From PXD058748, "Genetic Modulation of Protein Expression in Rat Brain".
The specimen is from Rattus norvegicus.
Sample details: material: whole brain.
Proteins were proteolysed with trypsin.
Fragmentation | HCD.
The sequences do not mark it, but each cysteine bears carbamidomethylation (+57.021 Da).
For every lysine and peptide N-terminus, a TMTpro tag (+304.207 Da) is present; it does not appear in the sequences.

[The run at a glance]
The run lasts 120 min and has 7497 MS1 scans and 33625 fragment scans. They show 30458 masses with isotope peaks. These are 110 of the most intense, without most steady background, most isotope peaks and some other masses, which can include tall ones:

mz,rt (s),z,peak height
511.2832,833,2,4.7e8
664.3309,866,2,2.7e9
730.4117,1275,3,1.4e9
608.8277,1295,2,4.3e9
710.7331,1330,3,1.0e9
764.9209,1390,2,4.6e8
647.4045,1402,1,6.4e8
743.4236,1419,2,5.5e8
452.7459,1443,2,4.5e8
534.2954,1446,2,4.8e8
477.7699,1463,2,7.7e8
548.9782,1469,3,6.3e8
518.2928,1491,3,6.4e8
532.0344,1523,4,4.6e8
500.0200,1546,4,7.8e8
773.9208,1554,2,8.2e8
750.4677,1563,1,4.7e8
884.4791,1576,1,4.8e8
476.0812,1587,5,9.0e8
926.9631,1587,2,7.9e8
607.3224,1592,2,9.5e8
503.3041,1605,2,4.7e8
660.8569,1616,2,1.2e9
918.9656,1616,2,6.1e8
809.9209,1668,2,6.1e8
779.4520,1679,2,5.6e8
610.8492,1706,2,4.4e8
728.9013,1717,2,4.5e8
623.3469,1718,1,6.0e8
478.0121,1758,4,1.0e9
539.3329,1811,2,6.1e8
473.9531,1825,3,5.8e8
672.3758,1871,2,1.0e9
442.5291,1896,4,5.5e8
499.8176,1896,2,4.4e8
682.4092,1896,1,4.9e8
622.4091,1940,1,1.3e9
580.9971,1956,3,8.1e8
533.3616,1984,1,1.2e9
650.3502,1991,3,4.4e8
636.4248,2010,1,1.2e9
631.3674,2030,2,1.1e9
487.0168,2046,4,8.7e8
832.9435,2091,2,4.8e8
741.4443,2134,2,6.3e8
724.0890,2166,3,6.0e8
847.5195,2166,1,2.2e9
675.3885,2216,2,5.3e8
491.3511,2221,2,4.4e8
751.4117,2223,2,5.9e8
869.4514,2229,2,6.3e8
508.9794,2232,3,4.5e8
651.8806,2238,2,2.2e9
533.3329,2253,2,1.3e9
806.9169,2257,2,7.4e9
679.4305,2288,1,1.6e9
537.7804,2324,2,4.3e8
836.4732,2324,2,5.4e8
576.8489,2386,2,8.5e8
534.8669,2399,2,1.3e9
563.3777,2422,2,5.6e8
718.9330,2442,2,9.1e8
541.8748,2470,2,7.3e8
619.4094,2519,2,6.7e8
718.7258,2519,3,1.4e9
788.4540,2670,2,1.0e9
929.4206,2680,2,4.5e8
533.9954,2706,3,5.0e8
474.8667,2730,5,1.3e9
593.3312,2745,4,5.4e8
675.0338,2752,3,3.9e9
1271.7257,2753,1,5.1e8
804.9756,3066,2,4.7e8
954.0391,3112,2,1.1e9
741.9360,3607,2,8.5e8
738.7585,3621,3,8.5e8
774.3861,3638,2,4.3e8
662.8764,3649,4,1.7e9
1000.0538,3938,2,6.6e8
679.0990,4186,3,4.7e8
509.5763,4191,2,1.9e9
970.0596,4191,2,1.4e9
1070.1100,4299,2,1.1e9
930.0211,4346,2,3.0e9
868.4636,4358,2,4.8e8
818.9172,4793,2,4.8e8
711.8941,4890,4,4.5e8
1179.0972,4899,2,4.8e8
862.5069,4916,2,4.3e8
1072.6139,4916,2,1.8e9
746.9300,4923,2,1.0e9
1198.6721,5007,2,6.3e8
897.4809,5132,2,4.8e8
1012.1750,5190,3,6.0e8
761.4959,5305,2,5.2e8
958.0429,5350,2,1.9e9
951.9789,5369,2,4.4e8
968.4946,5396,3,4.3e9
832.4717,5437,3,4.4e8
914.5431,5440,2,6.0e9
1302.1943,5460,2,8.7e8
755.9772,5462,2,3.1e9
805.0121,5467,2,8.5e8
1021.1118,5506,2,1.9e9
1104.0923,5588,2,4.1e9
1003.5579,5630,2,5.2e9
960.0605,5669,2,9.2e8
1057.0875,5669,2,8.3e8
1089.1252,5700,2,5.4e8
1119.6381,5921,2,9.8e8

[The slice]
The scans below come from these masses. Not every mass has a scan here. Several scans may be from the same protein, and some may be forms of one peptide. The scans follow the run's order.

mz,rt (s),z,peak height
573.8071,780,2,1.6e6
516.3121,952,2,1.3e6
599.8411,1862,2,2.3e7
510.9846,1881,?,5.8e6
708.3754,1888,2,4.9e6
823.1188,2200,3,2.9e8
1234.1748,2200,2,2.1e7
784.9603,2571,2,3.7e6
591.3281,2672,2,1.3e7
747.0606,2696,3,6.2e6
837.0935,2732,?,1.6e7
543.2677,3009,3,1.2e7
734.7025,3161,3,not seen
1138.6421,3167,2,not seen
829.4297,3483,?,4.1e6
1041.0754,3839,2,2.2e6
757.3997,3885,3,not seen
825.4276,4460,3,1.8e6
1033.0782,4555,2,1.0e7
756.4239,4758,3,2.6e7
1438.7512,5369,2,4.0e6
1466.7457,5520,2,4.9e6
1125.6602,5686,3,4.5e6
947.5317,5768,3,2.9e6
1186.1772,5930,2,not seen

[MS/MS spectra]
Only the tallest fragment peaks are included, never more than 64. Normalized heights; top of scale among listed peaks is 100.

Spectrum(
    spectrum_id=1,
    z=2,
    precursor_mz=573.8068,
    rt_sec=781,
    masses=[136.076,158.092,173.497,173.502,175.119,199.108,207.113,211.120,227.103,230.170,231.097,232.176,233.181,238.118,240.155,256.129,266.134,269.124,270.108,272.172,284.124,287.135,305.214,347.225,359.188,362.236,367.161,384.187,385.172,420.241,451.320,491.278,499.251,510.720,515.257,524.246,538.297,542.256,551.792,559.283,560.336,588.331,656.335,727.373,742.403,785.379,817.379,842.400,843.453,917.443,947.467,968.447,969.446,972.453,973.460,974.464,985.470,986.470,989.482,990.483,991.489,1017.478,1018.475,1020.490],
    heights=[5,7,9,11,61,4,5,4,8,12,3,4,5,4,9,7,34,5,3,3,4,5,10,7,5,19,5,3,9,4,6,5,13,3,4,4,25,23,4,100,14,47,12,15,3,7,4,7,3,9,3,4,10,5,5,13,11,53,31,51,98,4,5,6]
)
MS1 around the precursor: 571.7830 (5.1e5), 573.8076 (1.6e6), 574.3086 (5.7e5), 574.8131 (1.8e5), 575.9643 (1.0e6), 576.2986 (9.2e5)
Fragment annotation: 175.12 y1 +R | 559.28 y5 | 785.38 y7 +PE | 362.24 b1 +G | 588.33 b3 +PE | 742.40 b5 +PG | 843.45 b6 +T | 158.09 y1-17 | 287.14 y2-17 | 542.26 y5-17 | 384.19 y7-18^2 | 560.34 a3 | 238.12 int(PGT-18) | 256.13 int(PGT) | 284.12 int(EPG) | 385.17 int(EPGT) | 305.21 tag ion
Sequence: GPEPGTER
Confidence: 95%

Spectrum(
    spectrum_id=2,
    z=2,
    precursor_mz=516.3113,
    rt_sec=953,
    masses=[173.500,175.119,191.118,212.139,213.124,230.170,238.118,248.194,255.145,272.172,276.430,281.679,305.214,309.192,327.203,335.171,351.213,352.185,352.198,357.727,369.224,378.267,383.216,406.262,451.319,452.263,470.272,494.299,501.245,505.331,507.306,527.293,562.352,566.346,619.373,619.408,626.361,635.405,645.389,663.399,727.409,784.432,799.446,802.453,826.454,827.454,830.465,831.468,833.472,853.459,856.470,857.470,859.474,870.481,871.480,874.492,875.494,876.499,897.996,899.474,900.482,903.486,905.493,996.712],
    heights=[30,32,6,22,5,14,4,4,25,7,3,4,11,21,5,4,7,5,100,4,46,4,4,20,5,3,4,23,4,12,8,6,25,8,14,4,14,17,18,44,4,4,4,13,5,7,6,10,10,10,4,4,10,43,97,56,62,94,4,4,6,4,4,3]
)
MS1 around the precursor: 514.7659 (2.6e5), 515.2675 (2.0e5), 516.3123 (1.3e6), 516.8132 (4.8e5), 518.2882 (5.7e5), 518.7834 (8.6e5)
Fragment annotation: 175.12 y1 +R | 272.17 y2 +P | 369.22 y3 +P | 470.27 y4 +T | 527.29 y5 +G | 626.36 y6 +V | 406.26 b1 +T | 505.33 b2 +V | 562.35 b3 +G | 663.40 b4 +T | 255.15 y2-17 | 351.21 y3-18 | 352.20 y3-17 | 452.26 y4-18 | 645.39 b4-18 | 378.27 a1 | 635.41 a4 | 507.31 precursor-18^2 | 305.21 tag ion
Sequence: TVGTPPR
Confidence: 99%

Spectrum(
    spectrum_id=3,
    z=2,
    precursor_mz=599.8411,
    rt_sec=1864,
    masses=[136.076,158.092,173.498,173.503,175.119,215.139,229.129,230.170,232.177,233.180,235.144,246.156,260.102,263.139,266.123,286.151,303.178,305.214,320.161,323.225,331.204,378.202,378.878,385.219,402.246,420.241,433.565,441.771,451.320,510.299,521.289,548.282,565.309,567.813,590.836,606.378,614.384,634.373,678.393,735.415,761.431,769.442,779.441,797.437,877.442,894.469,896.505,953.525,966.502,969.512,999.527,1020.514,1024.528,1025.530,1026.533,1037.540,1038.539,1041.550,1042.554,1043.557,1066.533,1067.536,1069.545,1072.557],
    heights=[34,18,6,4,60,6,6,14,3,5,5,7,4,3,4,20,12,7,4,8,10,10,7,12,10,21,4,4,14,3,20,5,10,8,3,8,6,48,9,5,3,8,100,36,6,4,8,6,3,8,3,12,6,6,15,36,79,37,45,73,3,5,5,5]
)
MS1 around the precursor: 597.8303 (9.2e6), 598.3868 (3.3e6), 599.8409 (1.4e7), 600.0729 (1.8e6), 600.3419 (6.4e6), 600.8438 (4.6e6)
Fragment annotation: 175.12 y1 +R | 246.16 y2 +A | 303.18 y3 +G | 402.25 y4 +V | 565.31 y5 +Y | 678.39 y6 +L | 779.44 y7 +T | 420.24 b1 +D | 521.29 b2 +T | 634.37 b3 +L | 797.44 b4 +Y | 896.51 b5 +V | 953.53 b6 +G | 158.09 y1-17 | 229.13 y2-17 | 286.15 y3-17 | 385.22 y4-17 | 548.28 y5-17 | 761.43 y7-18 | 606.38 a3 | 769.44 a4 | 590.84 precursor-18^2 | 215.14 int(TL) | 235.14 int(YV-28) | 263.14 int(YV) | 320.16 int(YVG) | 378.20 int(TLY) | 136.08 imm(Y) | 305.21 tag ion
Sequence: DTLYVGAR
Confidence: 99%

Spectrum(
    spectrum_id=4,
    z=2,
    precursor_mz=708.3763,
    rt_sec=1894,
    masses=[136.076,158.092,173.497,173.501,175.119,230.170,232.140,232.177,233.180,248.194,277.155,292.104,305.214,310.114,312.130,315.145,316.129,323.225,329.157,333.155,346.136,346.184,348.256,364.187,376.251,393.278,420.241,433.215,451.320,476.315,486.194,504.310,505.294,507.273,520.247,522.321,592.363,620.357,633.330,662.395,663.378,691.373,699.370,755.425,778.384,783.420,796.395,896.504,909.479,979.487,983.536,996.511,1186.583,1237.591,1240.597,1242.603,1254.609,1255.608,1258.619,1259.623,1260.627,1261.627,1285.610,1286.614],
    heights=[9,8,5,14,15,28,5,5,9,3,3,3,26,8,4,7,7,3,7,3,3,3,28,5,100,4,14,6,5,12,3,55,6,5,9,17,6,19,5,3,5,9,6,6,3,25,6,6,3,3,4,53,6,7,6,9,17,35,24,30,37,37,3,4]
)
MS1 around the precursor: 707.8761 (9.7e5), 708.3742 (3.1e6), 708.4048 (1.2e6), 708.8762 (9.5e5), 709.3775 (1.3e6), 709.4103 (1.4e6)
Fragment annotation: 175.12 y1 +R | 232.14 y2 +G | 346.18 y3 +N | 433.22 y4 +S | 520.25 y5 +S | 633.33 y6 +I | 796.40 y7 +Y | 909.48 y8 +L | 996.51 y9 +S | 420.24 b1 +D | 507.27 b2 +S | 620.36 b3 +L | 783.42 b4 +Y | 896.50 b5 +I | 983.54 b6 +S | 158.09 y1-17 | 329.16 y3-17 | 778.38 y7-18 | 979.49 y9-17 | 592.36 a3 | 755.43 a4 | 699.37 precursor-18^2 | 346.14 int(SSNG) | 364.19 int(SLY) | 136.08 imm(Y) | 305.21 tag ion
Sequence: DSLYISSNGR
Confidence: 99%

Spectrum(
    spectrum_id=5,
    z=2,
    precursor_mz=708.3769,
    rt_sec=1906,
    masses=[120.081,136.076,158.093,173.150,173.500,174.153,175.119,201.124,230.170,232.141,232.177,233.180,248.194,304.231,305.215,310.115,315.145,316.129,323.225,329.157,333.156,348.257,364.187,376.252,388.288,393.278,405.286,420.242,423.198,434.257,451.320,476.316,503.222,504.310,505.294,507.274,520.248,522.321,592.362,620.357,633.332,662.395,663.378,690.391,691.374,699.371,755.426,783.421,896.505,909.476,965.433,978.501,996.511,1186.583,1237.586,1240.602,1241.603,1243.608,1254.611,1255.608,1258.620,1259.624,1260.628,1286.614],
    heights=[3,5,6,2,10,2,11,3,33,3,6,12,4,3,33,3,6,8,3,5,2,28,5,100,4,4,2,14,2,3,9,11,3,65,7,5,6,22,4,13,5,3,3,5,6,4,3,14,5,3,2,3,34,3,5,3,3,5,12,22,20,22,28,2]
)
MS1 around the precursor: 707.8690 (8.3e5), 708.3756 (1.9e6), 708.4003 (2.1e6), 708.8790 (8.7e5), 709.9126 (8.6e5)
Same precursor as scan 4 and at about the same time. Recurring here: that scan's b4, b5, y1, y2, y5, y6, y8 and y9.
Fragment annotation: 175.12 y1 +R | 232.14 y2 +G | 520.25 y5 +SSN | 633.33 y6 +I | 909.48 y8 +LY | 996.51 y9 +S | 420.24 b1 +D | 507.27 b2 +S | 620.36 b3 +L | 783.42 b4 +Y | 896.51 b5 +I | 158.09 y1-17 | 329.16 y3-17 | 503.22 y5-17 | 978.50 y9-18 | 592.36 a3 | 755.43 a4 | 699.37 precursor-18^2 | 364.19 int(SLY) | 136.08 imm(Y) | 305.22 tag ion
Sequence: DSLYISSNGR
Confidence: 99%

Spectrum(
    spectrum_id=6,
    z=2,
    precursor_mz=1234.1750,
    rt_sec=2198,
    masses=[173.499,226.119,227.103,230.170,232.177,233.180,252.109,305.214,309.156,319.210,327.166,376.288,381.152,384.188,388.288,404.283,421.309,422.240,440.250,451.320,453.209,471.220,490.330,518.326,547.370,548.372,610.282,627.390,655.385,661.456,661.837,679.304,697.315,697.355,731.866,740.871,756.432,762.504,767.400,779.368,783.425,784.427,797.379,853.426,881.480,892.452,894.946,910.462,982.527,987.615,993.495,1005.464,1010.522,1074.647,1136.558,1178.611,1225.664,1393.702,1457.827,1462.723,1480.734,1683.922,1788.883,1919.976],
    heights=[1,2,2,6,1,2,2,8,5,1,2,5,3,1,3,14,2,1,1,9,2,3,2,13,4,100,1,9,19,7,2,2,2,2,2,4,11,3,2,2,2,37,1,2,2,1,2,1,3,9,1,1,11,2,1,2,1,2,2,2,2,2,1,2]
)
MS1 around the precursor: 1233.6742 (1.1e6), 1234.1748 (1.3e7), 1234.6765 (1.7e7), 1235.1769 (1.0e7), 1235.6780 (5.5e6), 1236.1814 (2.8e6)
Fragment annotation: 451.32 y1 +K | 548.37 y2 +P | 661.46 y3 +I | 762.50 y4 +T | 987.62 y7 +PGA | 1074.65 y8 +S | 1457.83 y13 | 1683.92 y15 +PE | 404.28 b1 +V | 518.33 b2 +N | 655.39 b3 +H | 784.43 b4 +E | 881.48 b5 +P | 1010.52 b6 +E | 1178.61 b8 +PA | 661.84 b10^2 +SG | 1393.70 b11 +A | 697.36 b11^2 | 1480.73 b12 +S | 740.87 b12^2 | 853.43 b15^2 +PGA | 1919.98 b17 +TI | 767.40 b4-17 | 993.50 b6-17 | 1462.72 b12-18 | 731.87 b12-18^2 | 1788.88 b16-18 | 894.95 b16-18^2 | 376.29 a1 | 490.33 a2 | 627.39 a3 | 756.43 a4 | 982.53 a6 | 1225.66 precursor-17^2 | 226.12 int(PGA) | 227.10 int(EP) | 252.11 int(NH) | 327.17 int(PGAT) | 381.15 int(NHE) | 384.19 int(PASGA) | 440.25 int(PGATI) | 471.22 int(PASGAS) | 305.21 tag ion
Sequence: VNHEPEPASGASPGATIPK
Confidence: 99%

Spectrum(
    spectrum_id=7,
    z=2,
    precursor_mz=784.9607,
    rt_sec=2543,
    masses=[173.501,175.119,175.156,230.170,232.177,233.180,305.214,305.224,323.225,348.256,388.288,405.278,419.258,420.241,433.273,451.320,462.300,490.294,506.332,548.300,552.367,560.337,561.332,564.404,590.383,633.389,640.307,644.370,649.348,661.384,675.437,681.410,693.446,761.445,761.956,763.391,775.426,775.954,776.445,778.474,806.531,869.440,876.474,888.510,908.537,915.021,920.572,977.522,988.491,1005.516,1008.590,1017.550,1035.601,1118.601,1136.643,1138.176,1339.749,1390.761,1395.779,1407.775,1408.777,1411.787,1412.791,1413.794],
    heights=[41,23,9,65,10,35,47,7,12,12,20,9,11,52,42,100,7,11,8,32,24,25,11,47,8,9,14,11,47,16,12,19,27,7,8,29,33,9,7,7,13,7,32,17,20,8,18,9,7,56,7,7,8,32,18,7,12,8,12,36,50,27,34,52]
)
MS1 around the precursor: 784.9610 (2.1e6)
Fragment annotation: 451.32 y1 +K | 564.40 y2 +L | 693.45 y3 +E | 806.53 y4 +L | 920.57 y5 +N | 1035.60 y6 +D | 1136.64 y7 +T | 433.27 b1 +Q | 649.35 b3 +TD | 763.39 b4 +N | 876.47 b5 +L | 1005.52 b6 +E | 1118.60 b7 +L | 675.44 y3-18 | 988.49 b6-17 | 405.28 a1 | 977.52 a6 | 775.95 precursor-18^2 | 776.45 precursor-17^2 | 305.21 tag ion
Sequence: QTDNLELK
Confidence: 99%

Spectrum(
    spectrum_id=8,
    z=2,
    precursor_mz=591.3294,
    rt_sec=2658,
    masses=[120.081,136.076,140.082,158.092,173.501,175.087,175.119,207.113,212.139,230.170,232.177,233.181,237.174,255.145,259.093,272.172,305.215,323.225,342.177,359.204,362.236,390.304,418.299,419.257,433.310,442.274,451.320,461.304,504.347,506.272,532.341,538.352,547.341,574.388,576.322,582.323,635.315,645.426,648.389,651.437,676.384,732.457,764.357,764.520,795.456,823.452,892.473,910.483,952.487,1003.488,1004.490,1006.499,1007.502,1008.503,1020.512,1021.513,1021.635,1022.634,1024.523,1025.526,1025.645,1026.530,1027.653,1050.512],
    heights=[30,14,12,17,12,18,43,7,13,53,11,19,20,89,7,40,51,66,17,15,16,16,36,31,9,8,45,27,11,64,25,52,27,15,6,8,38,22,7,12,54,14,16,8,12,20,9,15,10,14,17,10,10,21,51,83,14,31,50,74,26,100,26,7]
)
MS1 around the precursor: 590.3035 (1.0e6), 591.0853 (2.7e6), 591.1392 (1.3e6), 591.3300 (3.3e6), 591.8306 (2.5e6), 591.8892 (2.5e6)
Fragment annotation: 175.12 y1 +R | 272.17 y2 +P | 359.20 y3 +S | 506.27 y4 +F | 635.32 y5 +E | 764.36 y6 +E | 418.30 b1 +I | 547.34 b2 +E | 676.38 b3 +E | 823.45 b4 +F | 910.48 b5 +S | 158.09 y1-17 | 255.15 y2-17 | 342.18 y3-17 | 892.47 b5-18 | 390.30 a1 | 648.39 a3 | 795.46 a4 | 582.32 precursor-18^2 | 120.08 imm(F) | 305.22 tag ion
Sequence: IEEFSPR
Confidence: 50%
Other candidates: LEEFSPR (50%)
Leucine and isoleucine cannot be told apart here.

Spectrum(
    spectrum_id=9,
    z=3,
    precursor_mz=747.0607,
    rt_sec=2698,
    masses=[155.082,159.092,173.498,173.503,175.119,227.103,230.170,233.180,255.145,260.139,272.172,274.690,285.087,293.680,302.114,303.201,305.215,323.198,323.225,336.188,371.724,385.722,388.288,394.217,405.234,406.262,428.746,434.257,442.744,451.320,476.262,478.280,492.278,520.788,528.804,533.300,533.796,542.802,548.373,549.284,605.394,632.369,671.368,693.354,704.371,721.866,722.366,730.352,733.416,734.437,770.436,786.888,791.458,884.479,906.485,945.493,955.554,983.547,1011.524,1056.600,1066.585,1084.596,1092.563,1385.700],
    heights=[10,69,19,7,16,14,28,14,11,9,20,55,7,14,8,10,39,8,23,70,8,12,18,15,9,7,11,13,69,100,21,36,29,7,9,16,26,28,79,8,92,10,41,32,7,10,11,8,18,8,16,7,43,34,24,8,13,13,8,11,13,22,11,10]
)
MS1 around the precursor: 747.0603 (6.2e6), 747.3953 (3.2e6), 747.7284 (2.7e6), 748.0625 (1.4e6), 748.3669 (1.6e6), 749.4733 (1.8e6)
Fragment annotation: 451.32 y1 +K | 548.37 y2 +P | 274.69 y2^2 | 605.39 y3 +G | 303.20 y3^2 | 734.44 y4 +E | 791.46 y5 +G | 906.49 y6 +D | 1092.56 y7 +W | 159.09 imm(W) | 305.22 tag ion
Sequence: QM(ox)PGVNVTWDGEGPK
Confidence: 98%

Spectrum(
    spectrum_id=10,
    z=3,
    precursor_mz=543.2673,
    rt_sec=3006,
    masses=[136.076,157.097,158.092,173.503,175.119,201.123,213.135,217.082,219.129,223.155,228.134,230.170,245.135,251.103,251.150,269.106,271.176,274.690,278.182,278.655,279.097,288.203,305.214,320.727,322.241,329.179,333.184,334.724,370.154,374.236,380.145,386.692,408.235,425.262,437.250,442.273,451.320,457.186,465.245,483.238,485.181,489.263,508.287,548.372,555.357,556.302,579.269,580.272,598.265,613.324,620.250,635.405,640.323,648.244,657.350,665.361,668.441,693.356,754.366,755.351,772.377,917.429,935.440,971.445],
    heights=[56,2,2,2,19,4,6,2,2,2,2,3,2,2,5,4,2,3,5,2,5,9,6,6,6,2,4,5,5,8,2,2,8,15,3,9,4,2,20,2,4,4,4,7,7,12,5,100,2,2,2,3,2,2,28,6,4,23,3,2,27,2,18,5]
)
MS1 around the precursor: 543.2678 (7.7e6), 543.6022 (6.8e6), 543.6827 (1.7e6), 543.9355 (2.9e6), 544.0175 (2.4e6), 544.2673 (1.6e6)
Fragment annotation: 175.12 y1 +R | 288.20 y2 +L | 425.26 y3 +H | 213.14 y3^2 | 556.30 y4 +M | 278.66 y4^2 | 657.35 y5 +T | 329.18 y5^2 | 772.38 y6 +D | 386.69 y6^2 | 935.44 y7 +Y | 465.25 b1 +C | 580.27 b2 +D | 693.36 b3 +I | 971.45 b5 +YD | 158.09 y1-17 | 271.18 y2-17 | 408.24 y3-17 | 640.32 y5-17 | 754.37 y6-18 | 755.35 y6-17 | 917.43 y7-18 | 437.25 a1 | 665.36 a3 | 217.08 int(DT) | 223.16 int(HL-28) | 251.10 int(YD-28) | 251.15 int(HL) | 269.11 int(MH) | 279.10 int(YD) | 370.15 int(TMH) | 380.15 int(YDT) | 483.24 int(TMHL) | 485.18 int(DTMH) | 136.08 imm(Y) | 305.21 tag ion
Sequence: CDIYDTMHLR
Confidence: 99%

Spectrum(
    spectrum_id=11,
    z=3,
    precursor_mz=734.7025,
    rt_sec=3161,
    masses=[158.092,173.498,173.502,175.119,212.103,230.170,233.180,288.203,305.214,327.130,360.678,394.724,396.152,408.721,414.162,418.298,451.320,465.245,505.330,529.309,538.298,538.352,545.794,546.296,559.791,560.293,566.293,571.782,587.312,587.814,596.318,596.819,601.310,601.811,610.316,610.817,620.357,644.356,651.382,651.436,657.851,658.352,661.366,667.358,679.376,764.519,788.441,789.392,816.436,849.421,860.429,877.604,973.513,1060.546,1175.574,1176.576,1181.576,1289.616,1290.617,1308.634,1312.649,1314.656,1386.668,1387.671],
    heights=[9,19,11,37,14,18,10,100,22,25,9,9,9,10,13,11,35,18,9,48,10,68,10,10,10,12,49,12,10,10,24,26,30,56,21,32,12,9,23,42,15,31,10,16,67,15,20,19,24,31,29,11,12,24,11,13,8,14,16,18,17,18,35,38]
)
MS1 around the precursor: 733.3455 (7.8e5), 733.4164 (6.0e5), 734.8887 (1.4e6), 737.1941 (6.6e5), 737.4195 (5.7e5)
Fragment annotation: 175.12 y1 +R | 529.31 y5 | 658.35 y6 +E | 789.39 y7 +M | 860.43 y8 +A | 973.51 y9 +L | 1060.55 y10 +S | 1175.57 y11 +D | 1289.62 y12 +N | 1386.67 y13 +P | 465.25 b1 +C | 566.29 b2 +T | 679.38 b3 +L | 816.44 b4 +H | 408.72 b4^2 | 571.78 b7^2 +PND | 158.09 y1-17 | 661.37 b3-18 | 538.30 a2 | 651.38 a3 | 788.44 a4 | 327.13 int(PND) | 414.16 int(PNDS) | 305.21 tag ion | 1176.58 y11 iso1 | 1290.62 y12 iso1 | 1387.67 y13 iso1
Sequence: CTLHPNDSLAMEGPLSR
Confidence: 99%

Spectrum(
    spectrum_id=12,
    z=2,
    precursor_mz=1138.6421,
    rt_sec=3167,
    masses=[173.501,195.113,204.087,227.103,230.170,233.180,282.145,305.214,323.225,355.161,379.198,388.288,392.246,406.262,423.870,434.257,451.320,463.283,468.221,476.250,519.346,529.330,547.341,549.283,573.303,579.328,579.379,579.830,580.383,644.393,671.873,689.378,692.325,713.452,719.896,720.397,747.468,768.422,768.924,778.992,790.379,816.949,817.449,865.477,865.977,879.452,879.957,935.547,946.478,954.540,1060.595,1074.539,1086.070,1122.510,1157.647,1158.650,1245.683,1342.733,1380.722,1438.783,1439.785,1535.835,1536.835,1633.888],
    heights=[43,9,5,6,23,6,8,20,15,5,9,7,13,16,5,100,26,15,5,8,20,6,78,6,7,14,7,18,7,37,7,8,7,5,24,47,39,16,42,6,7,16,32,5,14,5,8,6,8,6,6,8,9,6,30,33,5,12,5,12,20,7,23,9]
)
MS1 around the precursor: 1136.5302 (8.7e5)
Fragment annotation: 451.32 y1 +K | 579.38 y2 +Q | 747.47 y4 +PA | 1060.60 y7 +PSE | 1157.65 y8 +P | 579.33 y8^2 | 1438.78 y11 +PPS | 719.90 y11^2 | 1535.84 y12 +P | 768.42 y12^2 | 816.95 y13^2 +P | 865.48 y14^2 +P | 434.26 b1 +E | 547.34 b2 +L | 644.39 b3 +P | 935.55 b6 +PPP | 529.33 b2-18 | 406.26 a1 | 519.35 a2 | 195.11 int(PP) | 227.10 int(EP) | 282.15 int(PPS) | 379.20 int(PPPS) | 476.25 int(PPPPS) | 573.30 int(PPPPPS) | 305.21 tag ion | 579.83 y8^2 iso1 | 1158.65 y8 iso1 | 1439.79 y11 iso1
Sequence: ELPPPPPSPPSEPAQK
Confidence: 99%

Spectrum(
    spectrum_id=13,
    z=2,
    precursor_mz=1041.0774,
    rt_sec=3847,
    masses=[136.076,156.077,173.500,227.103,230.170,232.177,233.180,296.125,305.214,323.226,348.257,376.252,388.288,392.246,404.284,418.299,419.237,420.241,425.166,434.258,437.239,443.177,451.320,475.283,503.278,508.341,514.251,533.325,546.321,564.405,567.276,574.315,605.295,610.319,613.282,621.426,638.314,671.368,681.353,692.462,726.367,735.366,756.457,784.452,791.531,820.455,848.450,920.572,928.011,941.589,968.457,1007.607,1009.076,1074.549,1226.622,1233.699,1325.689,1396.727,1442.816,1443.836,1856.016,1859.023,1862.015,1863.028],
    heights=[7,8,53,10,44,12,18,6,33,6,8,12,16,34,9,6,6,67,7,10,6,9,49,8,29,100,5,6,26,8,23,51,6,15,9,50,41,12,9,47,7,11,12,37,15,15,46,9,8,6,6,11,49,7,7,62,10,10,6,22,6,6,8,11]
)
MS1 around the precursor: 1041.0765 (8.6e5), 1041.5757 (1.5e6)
Fragment annotation: 451.32 y1 +K | 508.34 y2 +G | 621.43 y3 +L | 692.46 y4 +A | 791.53 y5 +V | 920.57 y6 +E | 1007.61 y7 +S | 1233.70 y9 +PE | 1443.84 y11 +PL | 420.24 b1 +D | 567.28 b2 +M(ox) | 638.31 b3 +A | 735.37 b4 +P | 848.45 b5 +L | 1074.55 b7 +PE | 503.28 b2-64 | 574.32 b3-64 | 671.37 b4-64 | 784.45 b5-64 | 1226.62 b9-64 | 1325.69 b10-64 | 1396.73 b11-64 | 392.25 a1 | 610.32 a3 | 820.46 a5 | 1009.08 precursor-64^2 | 227.10 int(PE) | 437.24 int(PLPE) | 443.18 int(PESE) | 613.28 int(PESEVA) | 305.21 tag ion
Sequence: DM(ox)APLPESEVALGK
Confidence: 99%

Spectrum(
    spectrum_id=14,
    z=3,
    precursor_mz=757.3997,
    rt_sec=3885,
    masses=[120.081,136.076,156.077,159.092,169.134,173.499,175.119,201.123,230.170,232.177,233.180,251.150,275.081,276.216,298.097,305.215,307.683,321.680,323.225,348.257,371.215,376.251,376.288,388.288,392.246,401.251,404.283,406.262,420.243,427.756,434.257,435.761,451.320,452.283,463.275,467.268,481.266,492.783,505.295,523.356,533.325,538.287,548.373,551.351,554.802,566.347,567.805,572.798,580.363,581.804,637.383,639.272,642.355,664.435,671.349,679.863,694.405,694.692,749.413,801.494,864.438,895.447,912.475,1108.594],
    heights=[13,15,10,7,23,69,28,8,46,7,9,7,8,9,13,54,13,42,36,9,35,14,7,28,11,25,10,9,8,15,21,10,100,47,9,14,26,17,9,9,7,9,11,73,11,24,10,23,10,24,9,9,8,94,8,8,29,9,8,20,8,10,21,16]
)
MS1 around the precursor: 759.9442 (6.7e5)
Fragment annotation: 451.32 y1 +K | 580.36 y2 +E | 434.26 b1 +E | 505.30 b2 +A | 642.36 b3 +H | 321.68 b3^2 | 371.22 b4^2 +V | 427.76 b5^2 +L | 463.28 b6^2 +A | 406.26 a1 | 120.08 imm(F) | 305.22 tag ion
Sequence: EAHVLAFQTMEEEK
Confidence: 55%

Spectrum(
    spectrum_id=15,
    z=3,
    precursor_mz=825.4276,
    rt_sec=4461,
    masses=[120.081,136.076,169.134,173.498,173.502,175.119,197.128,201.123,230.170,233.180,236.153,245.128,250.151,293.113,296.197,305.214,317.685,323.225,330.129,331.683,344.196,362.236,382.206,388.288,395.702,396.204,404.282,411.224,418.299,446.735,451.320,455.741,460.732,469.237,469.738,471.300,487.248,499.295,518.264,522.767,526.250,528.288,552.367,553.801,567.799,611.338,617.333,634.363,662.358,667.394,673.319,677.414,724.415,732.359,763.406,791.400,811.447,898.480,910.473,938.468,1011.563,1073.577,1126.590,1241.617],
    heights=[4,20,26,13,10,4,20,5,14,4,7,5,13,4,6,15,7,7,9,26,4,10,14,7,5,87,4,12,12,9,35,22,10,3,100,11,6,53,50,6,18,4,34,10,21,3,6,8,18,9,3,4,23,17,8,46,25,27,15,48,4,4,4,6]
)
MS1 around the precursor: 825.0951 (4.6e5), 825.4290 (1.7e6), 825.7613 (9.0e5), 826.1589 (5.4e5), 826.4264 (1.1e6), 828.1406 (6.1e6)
Fragment annotation: 451.32 y1 +K | 552.37 y2 +T | 667.39 y3 +D | 724.42 y4 +G | 811.45 y5 +S | 898.48 y6 +S | 1011.56 y7 +L | 1126.59 y8 +D | 1241.62 y9 +D | 362.24 b1 +G | 499.30 b2 +H | 250.15 b2^2 | 662.36 b3 +Y | 331.68 b3^2 | 791.40 b4 +E | 396.20 b4^2 | 938.47 b5 +F | 469.74 b5^2 | 518.26 b6^2 +P | 567.80 b7^2 +V | 617.33 b8^2 +V | 732.36 b10^2 +DD | 460.73 b5-18^2 | 471.30 a2 | 634.36 a3 | 763.41 a4 | 910.47 a5 | 169.13 int(PV-28) | 197.13 int(PV) | 201.12 int(LS) | 245.13 int(FP) | 293.11 int(YE) | 296.20 int(PVV) | 330.13 int(VDD) | 344.20 int(FPV) | 411.22 int(PVVD) | 526.25 int(PVVDD) | 120.08 imm(F) | 136.08 imm(Y) | 305.21 tag ion
Sequence: GHYEFPVVDDLSSGDTK
Confidence: 99%

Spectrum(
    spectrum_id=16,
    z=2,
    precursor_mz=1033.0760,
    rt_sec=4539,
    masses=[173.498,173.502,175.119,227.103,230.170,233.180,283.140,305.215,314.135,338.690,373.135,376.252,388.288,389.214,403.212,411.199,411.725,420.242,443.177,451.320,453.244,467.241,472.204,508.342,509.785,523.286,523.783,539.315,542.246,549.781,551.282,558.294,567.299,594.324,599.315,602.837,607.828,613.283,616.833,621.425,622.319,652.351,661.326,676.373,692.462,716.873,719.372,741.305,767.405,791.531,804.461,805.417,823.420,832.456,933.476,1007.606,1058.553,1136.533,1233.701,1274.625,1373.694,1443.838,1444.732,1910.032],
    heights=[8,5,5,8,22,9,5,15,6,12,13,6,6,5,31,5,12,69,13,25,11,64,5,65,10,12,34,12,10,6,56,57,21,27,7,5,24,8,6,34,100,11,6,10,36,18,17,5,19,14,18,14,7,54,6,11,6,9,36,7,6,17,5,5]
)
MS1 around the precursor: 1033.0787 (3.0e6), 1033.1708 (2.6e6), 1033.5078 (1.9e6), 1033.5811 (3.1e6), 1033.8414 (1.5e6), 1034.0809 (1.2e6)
Against scan 13, the neutral mass is about 16.00 Da lighter. Recurring here: scan 13's y1, y2, y3, y4, y5, y7, y9 and y11. Moved by the same mass: scan 13's b2 to 551.28, b3 to 622.32, b4 to 719.37, b5 to 832.46, b7 to 1058.55.
Fragment annotation: 451.32 y1 +K | 508.34 y2 +G | 621.43 y3 +L | 692.46 y4 +A | 791.53 y5 +V | 1007.61 y7 +SE | 1233.70 y9 +PE | 1443.84 y11 +PL | 420.24 b1 +D | 551.28 b2 +M | 622.32 b3 +A | 719.37 b4 +P | 832.46 b5 +L | 1058.55 b7 +PE | 1274.63 b9 +SE | 1373.69 b10 +V | 1444.73 b11 +A | 523.29 a2 | 594.32 a3 | 804.46 a5 | 227.10 int(PE) | 314.14 int(PES) | 443.18 int(PESE) | 542.25 int(PESEV) | 613.28 int(PESEVA) | 305.22 tag ion
Sequence: DMAPLPESEVALGK
Confidence: 99%

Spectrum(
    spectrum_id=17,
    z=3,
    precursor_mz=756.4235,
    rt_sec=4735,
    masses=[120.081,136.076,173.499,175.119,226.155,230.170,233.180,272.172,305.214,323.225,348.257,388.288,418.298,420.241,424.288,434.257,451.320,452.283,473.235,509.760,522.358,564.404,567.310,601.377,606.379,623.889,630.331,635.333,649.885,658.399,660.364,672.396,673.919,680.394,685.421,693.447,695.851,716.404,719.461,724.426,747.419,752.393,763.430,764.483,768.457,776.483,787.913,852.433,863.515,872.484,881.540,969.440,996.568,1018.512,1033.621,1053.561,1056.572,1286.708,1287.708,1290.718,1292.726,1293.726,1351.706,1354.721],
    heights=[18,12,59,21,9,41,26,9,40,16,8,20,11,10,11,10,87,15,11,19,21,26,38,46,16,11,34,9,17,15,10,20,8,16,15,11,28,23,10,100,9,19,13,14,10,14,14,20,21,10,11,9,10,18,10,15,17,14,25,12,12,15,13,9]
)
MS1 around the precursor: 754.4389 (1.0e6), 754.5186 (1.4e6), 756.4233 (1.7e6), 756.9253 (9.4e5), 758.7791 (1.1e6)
Fragment annotation: 451.32 y1 +K | 564.40 y2 +L | 693.45 y3 +E | 764.48 y4 +A | 747.42 y10^2 | 434.26 b1 +E | 1018.51 b6 | 509.76 b6^2 | 630.33 b8^2 +LQ | 695.85 b9^2 +M | 752.39 b10^2 +I | 787.91 b11^2 +A | 852.43 b12^2 +E | 660.36 b3-17 | 305.21 tag ion
Sequence: ESRPEDLQMIAELK
Confidence: 99%

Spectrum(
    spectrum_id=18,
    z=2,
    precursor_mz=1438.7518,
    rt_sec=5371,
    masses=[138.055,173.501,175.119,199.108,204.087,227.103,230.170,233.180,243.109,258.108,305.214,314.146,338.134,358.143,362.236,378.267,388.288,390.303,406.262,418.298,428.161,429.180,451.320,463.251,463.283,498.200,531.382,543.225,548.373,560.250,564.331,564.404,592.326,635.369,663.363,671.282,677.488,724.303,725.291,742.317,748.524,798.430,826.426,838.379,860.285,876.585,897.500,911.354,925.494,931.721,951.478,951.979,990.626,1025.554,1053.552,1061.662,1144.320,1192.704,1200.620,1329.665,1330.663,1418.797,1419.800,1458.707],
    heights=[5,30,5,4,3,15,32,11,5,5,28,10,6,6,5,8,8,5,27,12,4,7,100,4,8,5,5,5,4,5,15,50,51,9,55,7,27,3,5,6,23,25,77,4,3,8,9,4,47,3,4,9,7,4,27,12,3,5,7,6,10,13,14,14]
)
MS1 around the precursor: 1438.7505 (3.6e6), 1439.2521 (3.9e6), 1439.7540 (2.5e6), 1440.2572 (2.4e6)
Fragment annotation: 451.32 y1 +K | 564.40 y2 +L | 677.49 y3 +L | 748.52 y4 +A | 876.59 y5 +Q | 990.63 y6 +N | 1061.66 y7 +A | 1192.70 y8 +M | 1418.80 y10 +PE | 406.26 b1 +T | 463.28 b2 +G | 592.33 b3 +E | 663.36 b4 +A | 826.43 b5 +Y | 925.49 b6 +V | 1053.55 b7 +Q | 1200.62 b8 +F | 1329.67 b9 +E | 1458.71 b10 +E | 378.27 a1 | 564.33 a3 | 635.37 a4 | 798.43 a5 | 897.50 a6 | 1025.55 a7 | 199.11 int(EP-28) | 227.10 int(EP) | 243.11 int(NQ) | 258.11 int(GEA) | 314.15 int(ANQ) | 358.14 int(PEM) | 429.18 int(PEMA) | 543.23 int(PEMAN) | 671.28 int(PEMANQ) | 305.21 tag ion | 1330.66 b9 iso1 | 1419.80 y10 iso1
Sequence: TGEAYVQFEEPEMANQALLK
Confidence: 99%

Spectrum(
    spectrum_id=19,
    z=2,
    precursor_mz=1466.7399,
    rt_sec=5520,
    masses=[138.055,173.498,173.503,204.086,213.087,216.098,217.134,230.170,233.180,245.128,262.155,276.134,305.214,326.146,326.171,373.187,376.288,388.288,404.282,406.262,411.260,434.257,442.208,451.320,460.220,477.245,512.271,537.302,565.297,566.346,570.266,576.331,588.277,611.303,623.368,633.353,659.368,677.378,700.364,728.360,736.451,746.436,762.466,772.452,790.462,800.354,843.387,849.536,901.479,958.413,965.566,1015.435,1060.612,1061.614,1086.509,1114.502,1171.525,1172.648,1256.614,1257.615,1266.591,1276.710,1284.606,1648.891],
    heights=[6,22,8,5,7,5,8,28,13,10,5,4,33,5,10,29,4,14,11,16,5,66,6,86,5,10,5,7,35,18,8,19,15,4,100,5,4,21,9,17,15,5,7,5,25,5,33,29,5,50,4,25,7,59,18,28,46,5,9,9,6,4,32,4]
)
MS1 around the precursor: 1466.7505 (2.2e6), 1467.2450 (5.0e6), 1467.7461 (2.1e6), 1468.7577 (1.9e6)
Fragment annotation: 451.32 y1 +K | 566.35 y2 +D | 623.37 y3 +G | 736.45 y4 +I | 849.54 y5 +L | 1061.61 y7 +PD | 1276.71 y9 +SQ | 1648.89 y12 +PFQ | 434.26 b1 +E | 565.30 b2 +M | 728.36 b3 +Y | 843.39 b4 +D | 958.41 b5 +D | 1015.44 b6 +G | 1114.50 b7 +V | 1171.53 b8 +G | 1284.61 b9 +L | 1172.65 y8-17 | 901.48 y14-17^2 | 1266.59 b9-18 | 406.26 a1 | 537.30 a2 | 700.36 a3 | 1086.51 a7 | 1256.61 a9 | 213.09 int(PD) | 216.10 int(QS) | 217.13 int(PF-28) | 245.13 int(PF) | 276.13 int(FQ) | 326.17 int(PDL) | 373.19 int(PFQ) | 460.22 int(PFQS) | 588.28 int(PFQSQ) | 611.30 int(PDLIGD) | 305.21 tag ion | 1257.62 a9 iso1
Sequence: EMYDDGVGLPFQSQPDLIGDK
Confidence: 90%

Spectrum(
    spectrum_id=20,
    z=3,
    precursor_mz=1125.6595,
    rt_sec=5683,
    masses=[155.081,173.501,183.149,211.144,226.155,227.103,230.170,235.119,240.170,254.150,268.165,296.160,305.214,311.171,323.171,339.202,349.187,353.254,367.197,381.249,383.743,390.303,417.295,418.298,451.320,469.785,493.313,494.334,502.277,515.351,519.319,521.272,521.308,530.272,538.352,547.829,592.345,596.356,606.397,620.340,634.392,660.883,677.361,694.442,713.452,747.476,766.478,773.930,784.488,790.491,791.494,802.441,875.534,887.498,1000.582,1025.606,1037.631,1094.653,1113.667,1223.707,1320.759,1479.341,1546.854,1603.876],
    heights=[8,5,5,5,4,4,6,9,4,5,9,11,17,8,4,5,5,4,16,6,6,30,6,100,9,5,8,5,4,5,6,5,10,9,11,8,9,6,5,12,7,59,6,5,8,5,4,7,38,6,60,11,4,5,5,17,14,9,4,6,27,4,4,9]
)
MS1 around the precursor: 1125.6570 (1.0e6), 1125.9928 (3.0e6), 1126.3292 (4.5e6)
Fragment annotation: 451.32 y1 +K | 538.35 y2 +S | 694.44 y4 +GV | 791.49 y5 +P | 1025.61 y7 +PH | 1223.71 y9 +PT | 1320.76 y10 +P | 660.88 y10^2 | 1546.85 y12 +PE | 773.93 y12^2 | 1603.88 y13 +G | 802.44 y13^2 | 1479.34 y27^2 | 418.30 b1 +L | 515.35 b2 +P | 713.45 b4 +PT | 784.49 b5 +A | 1037.63 b8 +PGV | 1094.65 b9 +G | 766.48 b5-18 | 390.30 a1 | 155.08 int(PG) | 183.15 int(PL-28) | 211.14 int(PL) | 227.10 int(PE) | 235.12 int(PH) | 254.15 int(PGV) | 268.17 int(GPL) | 296.16 int(PPT) | 311.17 int(PGVG) | 367.20 int(PPTA) | 381.25 int(GPLL) | 521.27 int(PPTAPG) | 521.31 int(PGVGPL) | 530.27 int(PPTPH) | 305.21 tag ion
Sequence: LPPTAPGVGPLLLQLGPEPPTPHPGVSK
Confidence: 99%

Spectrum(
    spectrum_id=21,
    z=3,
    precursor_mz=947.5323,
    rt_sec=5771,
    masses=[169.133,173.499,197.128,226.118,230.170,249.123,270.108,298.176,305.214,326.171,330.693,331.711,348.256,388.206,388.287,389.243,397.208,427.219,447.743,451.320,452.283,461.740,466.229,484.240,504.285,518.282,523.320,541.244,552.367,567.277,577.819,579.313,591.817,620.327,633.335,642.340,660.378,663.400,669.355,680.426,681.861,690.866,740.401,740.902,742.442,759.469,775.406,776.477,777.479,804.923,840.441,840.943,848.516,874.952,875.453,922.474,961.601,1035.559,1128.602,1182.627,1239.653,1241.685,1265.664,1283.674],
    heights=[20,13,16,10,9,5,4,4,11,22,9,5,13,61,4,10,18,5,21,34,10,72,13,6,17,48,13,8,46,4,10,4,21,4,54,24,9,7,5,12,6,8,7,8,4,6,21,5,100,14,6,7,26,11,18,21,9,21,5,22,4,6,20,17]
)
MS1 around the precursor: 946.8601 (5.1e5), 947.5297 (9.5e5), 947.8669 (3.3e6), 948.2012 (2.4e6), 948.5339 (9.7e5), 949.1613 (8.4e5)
Fragment annotation: 451.32 y1 +K | 552.37 y2 +T | 680.43 y3 +Q | 777.48 y4 +P | 389.24 y4^2 | 848.52 y5 +A | 961.60 y6 +L | 452.28 b1 +F | 523.32 b2 +A | 660.38 b3 +H | 330.69 b3^2 | 775.41 b4 +D | 388.21 b4^2 | 922.47 b5 +F | 461.74 b5^2 | 1035.56 b6 +L | 518.28 b6^2 | 1182.63 b7 +F | 591.82 b7^2 | 1283.67 b8 +T | 642.34 b8^2 | 690.87 b9^2 +P | 740.40 b10^2 +V | 804.92 b11^2 +E | 840.44 b12^2 +A | 663.40 y3-17 | 331.71 y3-18^2 | 759.47 y4-18 | 1265.66 b8-18 | 633.34 b8-18^2 | 681.86 b9-18^2 | 874.95 b13-18^2 | 169.13 int(PV-28) | 197.13 int(PV) | 226.12 int(PQ) | 249.12 int(FT) | 298.18 int(TPV) | 326.17 int(PVE) | 397.21 int(PVEA) | 427.22 int(TPVE) | 484.24 int(PVEAS) | 305.21 tag ion | 740.90 b10^2 iso1 | 840.94 b12^2 iso1 | 875.45 b13-18^2 iso1
Sequence: FAHDFLFTPVEASLLAPQTK
Confidence: 99%

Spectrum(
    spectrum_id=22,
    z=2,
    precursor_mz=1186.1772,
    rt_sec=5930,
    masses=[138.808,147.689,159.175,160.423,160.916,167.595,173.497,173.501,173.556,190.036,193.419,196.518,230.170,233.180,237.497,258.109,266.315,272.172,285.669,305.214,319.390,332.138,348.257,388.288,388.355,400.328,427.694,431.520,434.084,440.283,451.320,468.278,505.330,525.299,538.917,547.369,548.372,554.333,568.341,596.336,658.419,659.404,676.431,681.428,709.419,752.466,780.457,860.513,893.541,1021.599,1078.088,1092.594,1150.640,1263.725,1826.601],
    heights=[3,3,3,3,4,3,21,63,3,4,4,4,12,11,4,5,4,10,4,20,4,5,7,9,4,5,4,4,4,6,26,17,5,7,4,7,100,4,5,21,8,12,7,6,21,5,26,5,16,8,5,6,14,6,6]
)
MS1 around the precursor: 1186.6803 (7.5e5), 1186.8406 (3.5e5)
Fragment annotation: 451.32 y1 +K | 548.37 y2 +P | 676.43 y3 +Q | 468.28 b1 +Y | 525.30 b2 +G | 596.34 b3 +A | 709.42 b4 +L | 780.46 b5 +A | 893.54 b6 +L | 1021.60 b7 +Q | 1150.64 b8 +E | 1263.73 b9 +I | 658.42 y3-18 | 659.40 y3-17 | 440.28 a1 | 568.34 a3 | 681.43 a4 | 752.47 a5 | 258.11 int(QE) | 305.21 tag ion
Sequence: YGALALQEIFDGIQPK
Confidence: 99%

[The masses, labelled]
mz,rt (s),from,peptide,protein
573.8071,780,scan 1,GPEPGTER,Cep170b
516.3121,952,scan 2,TVGTPPR,Pdhx
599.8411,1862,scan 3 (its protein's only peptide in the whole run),DTLYVGAR,Sema4d (rests on one peptide)
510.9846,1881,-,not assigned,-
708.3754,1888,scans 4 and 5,DSLYISSNGR,Cep170b
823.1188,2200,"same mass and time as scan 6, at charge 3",VNHEPEPASGASPGATIPK,Bin1
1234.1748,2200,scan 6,VNHEPEPASGASPGATIPK,Bin1
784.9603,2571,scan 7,QTDNLELK,Ap2b1 (or a close relative)
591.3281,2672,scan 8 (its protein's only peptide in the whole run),IEEFSPR (I or L uncertain),Cadm4 (rests on one peptide)
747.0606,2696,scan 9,QM(ox)PGVNVTWDGEGPK,Pdhx
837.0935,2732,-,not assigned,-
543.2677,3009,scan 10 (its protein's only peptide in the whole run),CDIYDTMHLR,Ndufa9 (rests on one peptide)
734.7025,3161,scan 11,CTLHPNDSLAMEGPLSR,Llgl1
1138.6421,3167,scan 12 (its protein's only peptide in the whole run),ELPPPPPSPPSEPAQK,Ptpn5 (rests on one peptide)
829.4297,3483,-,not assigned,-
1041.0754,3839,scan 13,DM(ox)APLPESEVALGK,Map4
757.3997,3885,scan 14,EAHVLAFQTMEEEK (uncertain),"Fam184a, if the peptide is right"
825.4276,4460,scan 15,GHYEFPVVDDLSSGDTK,KIAA1549 homolog (D3Z9D0)
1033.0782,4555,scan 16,DMAPLPESEVALGK,Map4
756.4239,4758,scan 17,ESRPEDLQMIAELK,Fam184a
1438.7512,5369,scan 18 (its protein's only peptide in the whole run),TGEAYVQFEEPEMANQALLK,Grsf1 (rests on one peptide)
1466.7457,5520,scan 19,EMYDDGVGLPFQSQPDLIGDK,Oga
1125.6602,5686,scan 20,LPPTAPGVGPLLLQLGPEPPTPHPGVSK,Shank1
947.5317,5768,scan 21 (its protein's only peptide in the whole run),FAHDFLFTPVEASLLAPQTK,As3mt (rests on one peptide)
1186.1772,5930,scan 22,YGALALQEIFDGIQPK,Cse1l

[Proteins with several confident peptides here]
- Scans 1, 4 and 5: 2 peptides of Centrosomal protein 170B (Cep170b, D4A1G8). These scans cover residues 756-763 and 824-833 of its 1575 residues.
- Scans 2 and 9: 2 peptides of Dihydrolipoamide acetyltransferase component of pyruvate dehydrogenase complex (Pdhx, A0ABK0LDD1). These scans cover residues 209-215 and 376-390 of its 535 residues.